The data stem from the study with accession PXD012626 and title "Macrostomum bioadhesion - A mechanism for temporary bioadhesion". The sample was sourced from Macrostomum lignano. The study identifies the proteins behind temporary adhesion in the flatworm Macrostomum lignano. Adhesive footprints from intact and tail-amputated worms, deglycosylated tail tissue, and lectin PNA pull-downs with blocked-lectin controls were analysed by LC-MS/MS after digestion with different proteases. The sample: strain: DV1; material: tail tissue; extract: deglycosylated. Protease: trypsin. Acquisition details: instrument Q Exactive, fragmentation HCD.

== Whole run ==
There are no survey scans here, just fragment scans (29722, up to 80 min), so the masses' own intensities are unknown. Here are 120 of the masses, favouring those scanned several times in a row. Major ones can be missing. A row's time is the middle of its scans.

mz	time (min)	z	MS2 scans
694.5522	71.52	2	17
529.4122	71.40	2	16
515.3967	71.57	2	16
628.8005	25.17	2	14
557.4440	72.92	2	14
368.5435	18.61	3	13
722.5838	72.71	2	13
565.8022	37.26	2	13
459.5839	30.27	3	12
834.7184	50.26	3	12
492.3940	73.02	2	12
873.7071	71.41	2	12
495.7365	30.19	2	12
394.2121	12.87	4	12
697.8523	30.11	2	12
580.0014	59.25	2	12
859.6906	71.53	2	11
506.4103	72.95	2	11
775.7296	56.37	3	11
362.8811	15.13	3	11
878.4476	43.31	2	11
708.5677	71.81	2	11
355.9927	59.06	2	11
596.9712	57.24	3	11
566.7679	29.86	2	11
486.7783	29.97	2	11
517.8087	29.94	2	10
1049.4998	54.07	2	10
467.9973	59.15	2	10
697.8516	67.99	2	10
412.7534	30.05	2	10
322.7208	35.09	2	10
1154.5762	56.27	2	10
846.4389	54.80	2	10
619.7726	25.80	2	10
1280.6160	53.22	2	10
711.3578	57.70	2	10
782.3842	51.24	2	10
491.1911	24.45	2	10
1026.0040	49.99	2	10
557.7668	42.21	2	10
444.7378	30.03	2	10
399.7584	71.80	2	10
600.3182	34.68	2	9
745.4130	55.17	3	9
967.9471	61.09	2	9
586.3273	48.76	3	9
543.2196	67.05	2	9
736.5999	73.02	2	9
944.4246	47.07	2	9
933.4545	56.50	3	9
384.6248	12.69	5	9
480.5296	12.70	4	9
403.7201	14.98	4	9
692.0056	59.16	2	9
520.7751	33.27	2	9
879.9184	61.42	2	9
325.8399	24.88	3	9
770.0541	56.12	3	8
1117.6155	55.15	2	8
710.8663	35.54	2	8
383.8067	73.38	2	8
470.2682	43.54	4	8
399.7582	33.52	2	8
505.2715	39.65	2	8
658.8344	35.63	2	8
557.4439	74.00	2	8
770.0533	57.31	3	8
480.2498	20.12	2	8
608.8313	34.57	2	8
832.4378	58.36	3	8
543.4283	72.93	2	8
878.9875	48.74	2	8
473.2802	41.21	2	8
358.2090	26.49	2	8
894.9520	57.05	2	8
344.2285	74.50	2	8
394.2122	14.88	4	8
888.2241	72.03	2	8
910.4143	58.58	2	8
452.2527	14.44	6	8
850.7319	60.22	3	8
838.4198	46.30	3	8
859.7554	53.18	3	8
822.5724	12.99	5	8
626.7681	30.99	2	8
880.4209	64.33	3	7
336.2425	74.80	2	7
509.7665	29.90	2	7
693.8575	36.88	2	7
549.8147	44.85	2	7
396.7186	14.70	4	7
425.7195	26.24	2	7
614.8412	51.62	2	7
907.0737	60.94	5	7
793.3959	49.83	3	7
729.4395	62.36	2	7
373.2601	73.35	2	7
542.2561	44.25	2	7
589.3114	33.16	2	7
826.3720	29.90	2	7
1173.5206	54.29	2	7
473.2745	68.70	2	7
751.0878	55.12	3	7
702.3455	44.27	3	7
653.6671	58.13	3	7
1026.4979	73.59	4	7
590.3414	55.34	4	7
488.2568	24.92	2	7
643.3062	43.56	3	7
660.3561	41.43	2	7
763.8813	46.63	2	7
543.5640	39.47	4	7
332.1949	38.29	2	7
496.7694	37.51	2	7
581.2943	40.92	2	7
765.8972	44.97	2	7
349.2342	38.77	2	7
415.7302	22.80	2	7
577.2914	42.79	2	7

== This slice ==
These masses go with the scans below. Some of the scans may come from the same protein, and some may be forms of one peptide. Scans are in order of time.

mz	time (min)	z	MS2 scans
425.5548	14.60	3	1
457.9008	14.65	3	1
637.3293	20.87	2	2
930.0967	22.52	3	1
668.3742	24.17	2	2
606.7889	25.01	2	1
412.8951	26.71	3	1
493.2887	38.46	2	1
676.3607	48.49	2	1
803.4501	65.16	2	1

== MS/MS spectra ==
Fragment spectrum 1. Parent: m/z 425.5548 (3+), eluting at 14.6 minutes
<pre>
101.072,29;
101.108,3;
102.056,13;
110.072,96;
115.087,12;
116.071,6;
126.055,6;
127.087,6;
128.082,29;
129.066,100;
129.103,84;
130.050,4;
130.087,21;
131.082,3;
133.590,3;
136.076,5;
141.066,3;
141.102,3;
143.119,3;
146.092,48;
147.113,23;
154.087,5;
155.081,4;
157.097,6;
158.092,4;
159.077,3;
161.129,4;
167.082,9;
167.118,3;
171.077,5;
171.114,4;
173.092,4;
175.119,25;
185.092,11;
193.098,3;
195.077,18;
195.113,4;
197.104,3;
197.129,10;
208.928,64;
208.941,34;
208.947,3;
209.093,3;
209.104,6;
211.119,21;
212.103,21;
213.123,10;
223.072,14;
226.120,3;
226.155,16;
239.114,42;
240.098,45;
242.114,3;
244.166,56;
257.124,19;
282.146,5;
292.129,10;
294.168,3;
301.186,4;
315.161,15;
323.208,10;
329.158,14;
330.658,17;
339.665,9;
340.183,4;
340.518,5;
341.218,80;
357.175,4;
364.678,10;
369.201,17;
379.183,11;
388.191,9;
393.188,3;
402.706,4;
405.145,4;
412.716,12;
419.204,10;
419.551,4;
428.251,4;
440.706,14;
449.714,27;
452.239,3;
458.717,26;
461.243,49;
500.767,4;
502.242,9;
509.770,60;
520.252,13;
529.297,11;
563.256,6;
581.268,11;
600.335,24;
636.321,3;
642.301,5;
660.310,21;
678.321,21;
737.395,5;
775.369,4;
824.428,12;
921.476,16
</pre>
First choice: QQPPSHATSPPK (99%)
Ions assigned: imm H = 110.072 | y(1)-H2O+ = 129.103 | y(3)+ = 341.218 | y(10)++ = 509.770 | y(2)+ = 244.166 | y(9)++ = 461.243 | b(2)-NH3+ = 240.098 | b(2)-H2O+ = 239.114 | a(1)+ = 101.072 | b(9)-H2O++ = 458.717 | y(6)+ = 600.335 | y(1)+ = 147.113 | y(1)-NH3+ = 130.087 | b(2)+ = 257.124 | y(7)++ = 369.201 | y(2)-H2O+ = 226.155 | y(9)+ = 921.476 | b(6)-H2O++ = 329.158 | b(5)-H2O+ = 520.252 | y(8)+ = 824.428 | y(8)++ = 412.716 | y(5)+ = 529.297 | int. PSHATS = 581.268 | int. PS = 185.092 | y(3)-H2O+ = 323.208 | int. PPSH = 419.204 | b(7)-H2O++ = 364.678 | int. PS-H2O = 167.082 | int. HA = 209.104 | int. PS-CO = 157.097 | y(7)+ = 737.395 | y(10)+++ isotope = 340.518 | int. PPS = 282.146 | int. PP = 195.113 | precursor-H2O+++ = 419.551 | y(10)+++ = 340.183 | y(4)+ = 428.251 | int. AT-H2O = 155.081 | int. ATSP = 357.175 | int. AT = 173.092 | y(10)-H2O++ = 500.767 | y(3)++ = 171.114 | y(9)-H2O++ = 452.239 | int. QP = 226.120 | int. PSHA = 393.188 | imm K = 101.108 | int. PP-CO = 167.118

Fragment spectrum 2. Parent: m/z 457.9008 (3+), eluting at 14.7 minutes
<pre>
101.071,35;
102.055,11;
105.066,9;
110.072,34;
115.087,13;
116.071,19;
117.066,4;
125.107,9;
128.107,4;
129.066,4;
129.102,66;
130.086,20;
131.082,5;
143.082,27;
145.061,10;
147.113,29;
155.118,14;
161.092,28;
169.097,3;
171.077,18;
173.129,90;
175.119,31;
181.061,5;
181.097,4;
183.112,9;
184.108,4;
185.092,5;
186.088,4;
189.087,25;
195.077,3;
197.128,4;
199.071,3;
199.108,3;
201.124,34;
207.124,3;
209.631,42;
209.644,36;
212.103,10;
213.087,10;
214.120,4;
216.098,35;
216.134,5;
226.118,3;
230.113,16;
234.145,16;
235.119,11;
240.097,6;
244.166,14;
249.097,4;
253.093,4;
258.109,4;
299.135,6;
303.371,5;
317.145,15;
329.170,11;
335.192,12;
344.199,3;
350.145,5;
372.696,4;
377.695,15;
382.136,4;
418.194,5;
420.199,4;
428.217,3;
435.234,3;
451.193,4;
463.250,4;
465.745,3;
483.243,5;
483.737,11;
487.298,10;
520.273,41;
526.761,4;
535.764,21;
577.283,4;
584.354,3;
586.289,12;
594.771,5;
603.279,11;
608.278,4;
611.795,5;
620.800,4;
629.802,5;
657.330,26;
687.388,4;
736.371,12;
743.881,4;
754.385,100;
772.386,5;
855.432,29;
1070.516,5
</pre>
First choice: LSTSQTPHGQTSK (99%)
Ions assigned: y(7)+ = 754.385 | a(2)+ = 173.129 | y(1)-H2O+ = 129.102 | y(5)+ = 520.273 | imm Q = 101.071 | int. SQ = 216.098 | b(2)+ = 201.124 | imm H = 110.072 | y(8)+ = 855.432 | y(1)+ = 147.113 | int. ST-CO = 161.092 | y(6)+ = 657.330 | int. ST = 189.087 | y(10)++ = 535.764 | y(1)-NH3+ = 130.086 | int. ST-H2O = 171.077 | y(2)+ = 234.145 | int. QT = 230.113 | int. TSQ = 317.145 | y(7)++ = 377.695 | y(7)-H2O+ = 736.371 | y(11)++ = 586.289 | y(3)+ = 335.192 | int. PH = 235.119 | y(9)-NH3++ = 483.737 | y(6)++ = 329.170 | int. QT-H2O = 212.103 | b(2)-H2O+ = 183.112 | int. TSQ-H2O = 299.135 | y(9)-H2O++ = 483.243 | int. TSQT = 418.194 | y(10)+ = 1070.516 | y(12)++ = 629.802 | y(2)-H2O+ = 216.134 | y(10)-H2O++ = 526.761 | y(11)-H2O++ = 577.283 | y(4)+ = 463.250 | int. PHGQTS = 608.278 | y(12)-H2O++ = 620.800 | int. GQ = 186.088 | int. PHGQ = 420.199 | int. TP-H2O = 181.097 | int. PH-CO = 207.124 | y(8)++ = 428.217 | int. TP = 199.108

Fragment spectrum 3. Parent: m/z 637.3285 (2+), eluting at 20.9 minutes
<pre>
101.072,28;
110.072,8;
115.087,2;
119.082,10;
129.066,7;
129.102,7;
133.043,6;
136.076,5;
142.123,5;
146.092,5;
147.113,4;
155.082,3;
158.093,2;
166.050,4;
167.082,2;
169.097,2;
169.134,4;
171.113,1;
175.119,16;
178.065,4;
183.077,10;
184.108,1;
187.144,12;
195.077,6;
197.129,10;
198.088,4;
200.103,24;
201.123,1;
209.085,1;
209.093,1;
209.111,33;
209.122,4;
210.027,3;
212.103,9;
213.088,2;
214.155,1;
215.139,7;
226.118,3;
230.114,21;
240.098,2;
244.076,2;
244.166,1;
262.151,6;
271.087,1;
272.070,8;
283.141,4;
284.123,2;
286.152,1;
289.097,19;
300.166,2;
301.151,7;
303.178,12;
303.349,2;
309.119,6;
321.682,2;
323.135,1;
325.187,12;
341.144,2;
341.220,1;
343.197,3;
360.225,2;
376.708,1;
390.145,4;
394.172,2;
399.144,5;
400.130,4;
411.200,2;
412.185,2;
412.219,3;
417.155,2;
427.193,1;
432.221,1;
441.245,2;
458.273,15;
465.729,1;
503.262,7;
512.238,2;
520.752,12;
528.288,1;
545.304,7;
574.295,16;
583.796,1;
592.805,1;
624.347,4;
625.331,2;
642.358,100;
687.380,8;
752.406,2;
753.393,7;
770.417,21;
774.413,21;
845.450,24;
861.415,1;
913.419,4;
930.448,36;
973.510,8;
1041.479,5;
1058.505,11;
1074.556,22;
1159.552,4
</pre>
First choice: AQTQASLAAEQR (99%)
Ions assigned: imm Q = 101.072 | b(2)+ = 200.103 | y(8)+ = 845.450 | y(10)+ = 1074.556 | y(7)+ = 774.413 | y(1)+ = 175.119 | y(5)+ = 574.295 | y(2)+ = 303.178 | b(2)-NH3+ = 183.077 | y(6)+ = 687.380 | y(9)+ = 973.510 | y(4)+ = 503.262 | b(3)+ = 301.151 | b(8)-H2O+ = 753.393 | b(3)-H2O+ = 283.141 | b(3)-NH3+ = 284.123 | b(4)-H2O+ = 411.200 | b(4)-NH3+ = 412.185 | y(1)-NH3+ = 158.093 | y(3)+ = 432.221 | y(11)-H2O++ = 592.805 | y(2)-NH3+ = 286.152
Looks chimeric with: ITQC(+57.02)QPSPVSR, charge 2, m/z 636.82; its peaks: b(2)+ = 215.139 | y(2)+ = 262.151 | b(3)+ = 343.197 | y(4)+ = 458.273 | y(5)+ = 545.304 | y(6)+ = 642.358 | y(7)+ = 770.417 | y(8)+ = 930.448 | y(9)+ = 1058.505 | y(10)+ = 1159.552

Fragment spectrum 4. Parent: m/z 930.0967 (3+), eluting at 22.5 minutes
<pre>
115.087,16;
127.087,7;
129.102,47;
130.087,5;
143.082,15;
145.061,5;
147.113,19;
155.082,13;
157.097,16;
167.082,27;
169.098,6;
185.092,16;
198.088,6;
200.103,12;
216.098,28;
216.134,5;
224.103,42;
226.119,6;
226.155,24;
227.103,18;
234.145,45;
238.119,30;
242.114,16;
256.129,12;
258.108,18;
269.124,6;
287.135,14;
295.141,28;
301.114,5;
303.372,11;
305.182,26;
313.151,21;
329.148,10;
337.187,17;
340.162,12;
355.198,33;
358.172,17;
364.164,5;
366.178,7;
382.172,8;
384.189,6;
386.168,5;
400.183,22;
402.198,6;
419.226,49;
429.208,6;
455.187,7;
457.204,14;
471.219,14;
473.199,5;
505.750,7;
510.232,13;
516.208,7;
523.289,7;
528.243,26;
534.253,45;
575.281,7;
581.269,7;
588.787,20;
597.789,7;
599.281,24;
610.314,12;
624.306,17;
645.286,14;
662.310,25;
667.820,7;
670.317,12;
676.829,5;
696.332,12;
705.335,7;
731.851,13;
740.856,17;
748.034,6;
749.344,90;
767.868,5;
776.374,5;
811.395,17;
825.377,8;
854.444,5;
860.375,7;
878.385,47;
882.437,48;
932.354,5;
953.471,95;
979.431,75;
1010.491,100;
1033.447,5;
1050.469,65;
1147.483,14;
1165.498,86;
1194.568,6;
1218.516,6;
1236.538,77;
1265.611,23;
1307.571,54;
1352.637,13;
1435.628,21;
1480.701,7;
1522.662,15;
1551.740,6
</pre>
First choice: KPEPASGSGAAGPSASGAAADATESQDNASK isolated at M+1 (99%)
Ions assigned: b(12)+ = 1010.491 | b(11)+ = 953.471 | y(7)+ = 749.344 | y(11)+ = 1165.498 | y(12)+ = 1236.538 | y(9)+ = 979.431 | y(10)+ = 1050.469 | y(13)+ = 1307.571 | y(4)+ = 419.226 | b(10)+ = 882.437 | y(8)+ = 878.385 | y(1)-H2O+ = 129.102 | y(5)+ = 534.253 | y(2)+ = 234.145 | int. GPS-H2O = 224.103 | b(3)+ = 355.198 | int. PAS-H2O = 238.119 | int. SQ = 216.098 | int. PS-H2O = 167.082 | y(3)+ = 305.182 | y(6)+ = 662.310 | b(2)+ = 226.155 | b(15)+ = 1265.611 | int. PASGS = 400.183 | y(15)+ = 1435.628 | int. PASG = 313.151 | b(14)-H2O++ = 588.787 | y(1)+ = 147.113 | int. AAD = 258.108 | int. PE = 227.103 | b(15)-H2O++ = 624.306 | b(3)-H2O+ = 337.187 | b(18)++ = 740.856 | b(9)+ = 811.395 | int. PS-CO = 157.097 | int. GPS = 242.114 | int. PS = 185.092 | int. AA-CO = 115.087 | int. AA = 143.082 | y(16)+ = 1522.662 | int. PASGSG = 457.204 | int. SGAA = 287.135 | y(11)-H2O+ = 1147.483 | y(6)-NH3+ = 645.286 | int. PSASGA = 471.219 | b(18)-H2O++ = 731.851 | int. GP = 155.082 | b(16)+ = 1352.637 | int. GAA = 200.103 | b(17)-H2O++ = 696.332 | b(6)+ = 610.314 | int. PAS = 256.129 | int. AAAD = 329.148 | y(8)-H2O+ = 860.375 | b(16)-H2O++ = 667.820 | b(17)++ = 705.335 | b(12)++ = 505.750 | b(5)+ = 523.289 | b(18)+ = 1480.701 | b(14)++ = 597.789 | int. GP-CO = 127.087 | b(3)-H2O++ = 169.098 | int. SQ-H2O = 198.088 | b(14)+ = 1194.568 | int. AGP = 226.119 | y(12)-H2O+ = 1218.516 | y(4)-NH3+ = 402.198 | b(19)+ = 1551.740 | b(16)++ = 676.829 | y(2)-H2O+ = 216.134 | y(1)-NH3+ = 130.087 | b(19)++ = 776.374 | int. SG = 145.061 | y(10)-NH3+ = 1033.447 | int. DNA = 301.114

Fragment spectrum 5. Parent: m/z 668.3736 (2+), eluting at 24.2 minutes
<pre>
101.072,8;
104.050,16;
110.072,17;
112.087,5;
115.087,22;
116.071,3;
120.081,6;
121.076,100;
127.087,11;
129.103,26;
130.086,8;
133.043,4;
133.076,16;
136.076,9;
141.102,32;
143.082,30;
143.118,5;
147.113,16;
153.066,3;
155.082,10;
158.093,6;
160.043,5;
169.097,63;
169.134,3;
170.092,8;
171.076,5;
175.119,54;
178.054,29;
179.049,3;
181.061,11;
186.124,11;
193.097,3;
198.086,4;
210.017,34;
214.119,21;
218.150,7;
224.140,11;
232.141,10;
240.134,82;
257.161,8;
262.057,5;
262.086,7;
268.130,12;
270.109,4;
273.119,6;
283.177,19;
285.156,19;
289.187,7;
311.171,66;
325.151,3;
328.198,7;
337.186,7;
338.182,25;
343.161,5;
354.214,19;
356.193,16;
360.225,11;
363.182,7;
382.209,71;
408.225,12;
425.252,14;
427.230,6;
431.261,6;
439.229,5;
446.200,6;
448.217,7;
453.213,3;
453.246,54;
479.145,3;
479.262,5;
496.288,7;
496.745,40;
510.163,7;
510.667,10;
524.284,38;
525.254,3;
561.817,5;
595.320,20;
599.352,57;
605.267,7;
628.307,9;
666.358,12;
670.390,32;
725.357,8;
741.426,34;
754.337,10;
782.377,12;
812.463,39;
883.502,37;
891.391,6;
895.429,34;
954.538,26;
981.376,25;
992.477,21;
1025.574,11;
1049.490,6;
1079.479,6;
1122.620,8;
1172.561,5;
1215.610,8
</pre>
First choice: none found

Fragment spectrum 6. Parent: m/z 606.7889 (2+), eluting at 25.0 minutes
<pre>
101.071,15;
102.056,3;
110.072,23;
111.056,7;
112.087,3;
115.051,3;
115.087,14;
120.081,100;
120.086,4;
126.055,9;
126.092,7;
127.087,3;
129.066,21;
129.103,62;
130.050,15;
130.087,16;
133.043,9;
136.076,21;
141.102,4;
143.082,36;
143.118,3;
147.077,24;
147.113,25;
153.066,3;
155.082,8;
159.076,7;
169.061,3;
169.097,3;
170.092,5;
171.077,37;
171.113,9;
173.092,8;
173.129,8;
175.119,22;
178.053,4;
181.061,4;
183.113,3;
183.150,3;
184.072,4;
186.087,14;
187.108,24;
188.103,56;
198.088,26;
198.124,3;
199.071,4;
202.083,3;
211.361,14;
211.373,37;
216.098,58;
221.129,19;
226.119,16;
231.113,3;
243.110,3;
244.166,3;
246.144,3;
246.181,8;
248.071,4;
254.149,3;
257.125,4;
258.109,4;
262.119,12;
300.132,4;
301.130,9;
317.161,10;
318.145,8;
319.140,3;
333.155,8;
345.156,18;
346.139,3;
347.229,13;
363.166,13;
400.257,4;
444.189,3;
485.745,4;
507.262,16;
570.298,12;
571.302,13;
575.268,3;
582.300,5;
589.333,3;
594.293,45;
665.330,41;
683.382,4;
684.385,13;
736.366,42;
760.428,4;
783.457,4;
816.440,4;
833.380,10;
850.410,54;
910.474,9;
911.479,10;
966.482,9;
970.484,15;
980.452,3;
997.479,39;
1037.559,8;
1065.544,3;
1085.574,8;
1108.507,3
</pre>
First choice: NTFNAASC(+57.02)TVK (99%)
Ions assigned: imm F = 120.081 | y(1)-H2O+ = 129.103 | b(2)+ = 216.098 | a(2)+ = 188.103 | y(8)+ = 850.410 | y(5)+ = 594.293 | y(7)+ = 736.366 | y(6)+ = 665.330 | y(9)+ = 997.479 | int. AA = 143.082 | b(2)-H2O+ = 198.088 | y(1)+ = 147.113 | b(3)-H2O+ = 345.156 | y(1)-NH3+ = 130.087 | y(4)+ = 507.262 | int. AA-CO = 115.087 | int. NA = 186.087 | b(3)+ = 363.166 | y(3)+ = 347.229 | int. FN = 262.119 | y(8)-NH3+ = 833.380 | imm C(cam) = 133.043 | y(2)+ = 246.181 | int. FNA = 333.155 | int. AS = 159.076 | b(2)-NH3+ = 199.071 | int. SC(+57.02) = 248.071 | int. NAA = 257.125 | y(9)-NH3+ = 980.452 | b(3)-NH3+ = 346.139

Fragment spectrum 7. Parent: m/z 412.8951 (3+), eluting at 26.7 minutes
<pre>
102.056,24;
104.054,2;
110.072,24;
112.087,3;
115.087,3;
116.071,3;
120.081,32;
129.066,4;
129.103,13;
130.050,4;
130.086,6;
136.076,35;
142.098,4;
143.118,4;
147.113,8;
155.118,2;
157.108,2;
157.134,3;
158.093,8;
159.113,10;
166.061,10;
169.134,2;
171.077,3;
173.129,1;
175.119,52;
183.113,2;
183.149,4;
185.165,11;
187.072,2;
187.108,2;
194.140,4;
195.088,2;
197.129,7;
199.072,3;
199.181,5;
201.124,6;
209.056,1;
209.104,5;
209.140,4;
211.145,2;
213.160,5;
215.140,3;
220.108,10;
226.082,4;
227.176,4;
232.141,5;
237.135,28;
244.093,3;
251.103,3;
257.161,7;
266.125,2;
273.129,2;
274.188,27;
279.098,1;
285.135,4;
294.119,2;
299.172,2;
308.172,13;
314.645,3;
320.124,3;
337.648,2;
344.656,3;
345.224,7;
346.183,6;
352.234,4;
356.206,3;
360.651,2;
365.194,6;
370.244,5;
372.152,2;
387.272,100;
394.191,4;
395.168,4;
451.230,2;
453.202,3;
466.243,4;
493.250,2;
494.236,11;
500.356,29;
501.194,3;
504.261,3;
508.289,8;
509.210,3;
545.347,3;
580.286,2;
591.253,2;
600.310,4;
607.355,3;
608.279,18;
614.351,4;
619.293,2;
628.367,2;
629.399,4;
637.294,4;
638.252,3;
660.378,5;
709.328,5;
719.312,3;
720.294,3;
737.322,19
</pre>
First choice: VHAGENEILVR (99%)
Ions assigned: y(3)+ = 387.272 | y(1)+ = 175.119 | y(4)+ = 500.356 | b(2)+ = 237.135 | y(2)+ = 274.188 | imm H = 110.072 | imm E = 102.056 | b(7)+ = 737.322 | b(6)+ = 608.279 | b(3)+ = 308.172 | int. LV-CO = 185.165 | b(5)+ = 494.236 | y(1)-NH3+ = 158.093 | y(2)-NH3+ = 257.161 | b(4)+ = 365.194 | y(3)-NH3+ = 370.244 | a(7)+ = 709.328 | int. IL-CO = 199.181 | int. HA = 209.104 | int. LV = 213.160 | a(2)+ = 209.140 | int. AG = 129.066 | int. HAGE = 395.168 | y(5)+ = 629.399 | a(5)+ = 466.243 | int. EN-H2O = 226.082 | y(3)++ = 194.140 | int. IL = 227.176 | b(7)-NH3+ = 720.294 | int. EN = 244.093 | imm R-NH3 = 112.087 | b(7)-H2O+ = 719.312 | a(6)+ = 580.286 | int. GE = 187.072 | y(1)-H2O+ = 157.108 | b(6)-NH3+ = 591.253 | b(7)-NH3++ = 360.651 | int. HAG = 266.125 | int. AGEN = 372.152

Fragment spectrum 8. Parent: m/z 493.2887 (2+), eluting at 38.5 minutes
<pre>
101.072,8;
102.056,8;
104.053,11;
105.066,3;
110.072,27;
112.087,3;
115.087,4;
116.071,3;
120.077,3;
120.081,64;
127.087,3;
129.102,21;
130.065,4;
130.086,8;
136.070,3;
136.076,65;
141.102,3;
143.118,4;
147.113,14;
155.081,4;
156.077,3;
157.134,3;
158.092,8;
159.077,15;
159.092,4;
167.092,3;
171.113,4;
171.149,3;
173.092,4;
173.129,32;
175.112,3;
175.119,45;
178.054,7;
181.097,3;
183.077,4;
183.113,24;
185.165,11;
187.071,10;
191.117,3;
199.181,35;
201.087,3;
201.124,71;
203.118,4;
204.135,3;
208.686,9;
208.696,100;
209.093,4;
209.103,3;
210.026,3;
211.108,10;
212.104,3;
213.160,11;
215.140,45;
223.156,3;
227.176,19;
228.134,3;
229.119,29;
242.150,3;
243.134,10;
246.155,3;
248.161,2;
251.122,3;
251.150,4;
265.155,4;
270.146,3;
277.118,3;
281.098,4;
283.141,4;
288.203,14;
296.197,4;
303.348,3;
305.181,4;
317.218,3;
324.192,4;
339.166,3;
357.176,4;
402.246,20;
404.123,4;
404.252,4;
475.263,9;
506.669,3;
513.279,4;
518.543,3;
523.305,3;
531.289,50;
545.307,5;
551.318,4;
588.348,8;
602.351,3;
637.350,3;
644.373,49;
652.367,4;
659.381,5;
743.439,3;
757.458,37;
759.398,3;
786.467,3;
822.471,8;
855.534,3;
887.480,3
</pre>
First choice: EVLLENIR (99%)
Ions assigned: a(2)+ = 201.124 | y(4)+ = 531.289 | y(5)+ = 644.373 | y(1)+ = 175.119 | y(6)+ = 757.458 | b(2)+ = 229.119 | y(3)+ = 402.246 | y(2)+ = 288.203 | b(2)-H2O+ = 211.108 | a(1)+ = 102.056 | y(1)-NH3+ = 158.092 | int. LEN = 357.176 | b(3)-H2O+ = 324.192 | y(4)-H2O+ = 513.279 | int. LEN-H2O = 339.166 | imm R-NH3 = 112.087

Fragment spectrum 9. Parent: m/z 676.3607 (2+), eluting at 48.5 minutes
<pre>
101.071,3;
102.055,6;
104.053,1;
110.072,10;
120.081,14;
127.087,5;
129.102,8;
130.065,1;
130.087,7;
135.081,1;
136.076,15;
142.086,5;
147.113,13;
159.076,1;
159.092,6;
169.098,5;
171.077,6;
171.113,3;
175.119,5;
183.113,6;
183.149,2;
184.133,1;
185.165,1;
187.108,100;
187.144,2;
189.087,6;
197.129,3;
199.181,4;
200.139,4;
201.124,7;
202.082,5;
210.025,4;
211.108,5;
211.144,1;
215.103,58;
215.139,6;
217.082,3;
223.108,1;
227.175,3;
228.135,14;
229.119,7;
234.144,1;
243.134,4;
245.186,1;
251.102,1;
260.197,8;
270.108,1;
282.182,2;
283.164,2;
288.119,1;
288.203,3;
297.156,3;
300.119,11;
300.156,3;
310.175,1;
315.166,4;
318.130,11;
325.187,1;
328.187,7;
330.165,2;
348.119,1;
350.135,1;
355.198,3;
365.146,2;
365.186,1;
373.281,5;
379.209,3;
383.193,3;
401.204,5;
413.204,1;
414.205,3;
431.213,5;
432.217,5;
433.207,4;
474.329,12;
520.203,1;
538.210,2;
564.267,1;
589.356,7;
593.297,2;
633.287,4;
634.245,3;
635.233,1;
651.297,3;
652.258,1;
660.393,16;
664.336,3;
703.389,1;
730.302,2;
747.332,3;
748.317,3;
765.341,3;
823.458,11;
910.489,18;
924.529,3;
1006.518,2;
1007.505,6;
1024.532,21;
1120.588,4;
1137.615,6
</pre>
First choice: DVLNSYADTLIK (99%)
Ions assigned: a(2)+ = 187.108 | b(2)+ = 215.103 | y(9)+ = 1024.532 | y(8)+ = 910.489 | y(6)+ = 660.393 | imm Y = 136.076 | int. LN = 228.135 | y(1)+ = 147.113 | y(4)+ = 474.329 | y(7)+ = 823.458 | y(1)-H2O+ = 129.102 | y(2)+ = 260.197 | y(1)-NH3+ = 130.087 | b(3)+ = 328.187 | y(5)+ = 589.356 | int. TL = 215.139 | int. DT-CO = 189.087 | y(10)+ = 1137.615 | y(9)-NH3+ = 1007.505 | int. ADTL = 401.204 | y(3)+ = 373.281 | int. NS = 202.082 | y(10)-NH3+ = 1120.588 | int. LI-CO = 199.181 | int. LN-CO = 200.139 | int. LNS = 315.166 | int. DT = 217.082 | int. LI = 227.175 | int. LNS-H2O = 297.156 | int. TL-H2O = 197.129 | int. NSY = 365.146 | y(9)-H2O+ = 1006.518 | int. TL-CO = 187.144 | int. DTL = 330.165 | int. ADT-H2O = 270.108 | int. ADT = 288.119 | b(3)-H2O+ = 310.175 | int. YAD = 350.135 | int. SY = 251.102 | int. SY-CO = 223.108

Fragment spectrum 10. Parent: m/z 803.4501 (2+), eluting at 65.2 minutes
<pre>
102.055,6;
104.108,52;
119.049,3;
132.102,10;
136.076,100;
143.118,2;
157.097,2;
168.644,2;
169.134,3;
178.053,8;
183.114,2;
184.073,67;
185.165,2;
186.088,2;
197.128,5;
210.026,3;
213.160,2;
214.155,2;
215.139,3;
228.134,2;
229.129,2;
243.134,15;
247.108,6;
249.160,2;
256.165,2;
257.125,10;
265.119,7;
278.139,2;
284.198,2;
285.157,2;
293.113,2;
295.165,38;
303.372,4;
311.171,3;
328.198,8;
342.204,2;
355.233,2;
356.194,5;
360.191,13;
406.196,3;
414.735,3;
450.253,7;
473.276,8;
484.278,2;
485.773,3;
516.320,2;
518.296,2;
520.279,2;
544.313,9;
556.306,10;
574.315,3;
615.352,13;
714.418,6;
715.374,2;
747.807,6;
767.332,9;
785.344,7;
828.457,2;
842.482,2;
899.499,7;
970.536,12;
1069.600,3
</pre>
First choice: no reliable match

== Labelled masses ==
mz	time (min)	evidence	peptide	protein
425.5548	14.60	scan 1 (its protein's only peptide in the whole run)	QQPPSHATSPPK	Thioredoxin domain-containing protein (A0A1I8FUX5) (rests on one peptide)
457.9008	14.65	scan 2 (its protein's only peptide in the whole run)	LSTSQTPHGQTSK	carnitine O-palmitoyltransferase (A0A1I8ID19) (rests on one peptide)
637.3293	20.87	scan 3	AQTQASLAAEQR	DUF4139 domain-containing protein (A0A267EXD7)
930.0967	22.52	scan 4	KPEPASGSGAAGPSASGAAADATESQDNASK isolated at M+1	DUF4139 domain-containing protein (A0A267EXD7)
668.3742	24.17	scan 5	unknown	-
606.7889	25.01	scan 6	NTFNAASC(+57.02)TVK	DUF4139 domain-containing protein (A0A267EXD7)
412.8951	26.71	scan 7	VHAGENEILVR	DUF4139 domain-containing protein (A0A267EXD7)
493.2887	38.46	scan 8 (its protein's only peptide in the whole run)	EVLLENIR	Eukaryotic translation initiation factor 2 subunit 1 (A0A267GLA7) (rests on one peptide)
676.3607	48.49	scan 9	DVLNSYADTLIK	DUF4139 domain-containing protein (A0A267EXD7)
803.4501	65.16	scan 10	unknown	-

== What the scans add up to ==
- Scans 3, 4, 6, 7 and 9: 5 peptides of DUF4139 domain-containing protein (BOX15_Mlig000294g3, A0A267EXD7). These scans cover residues 24-34, 53-63, 106-117 and 134-176 of its 631 residues.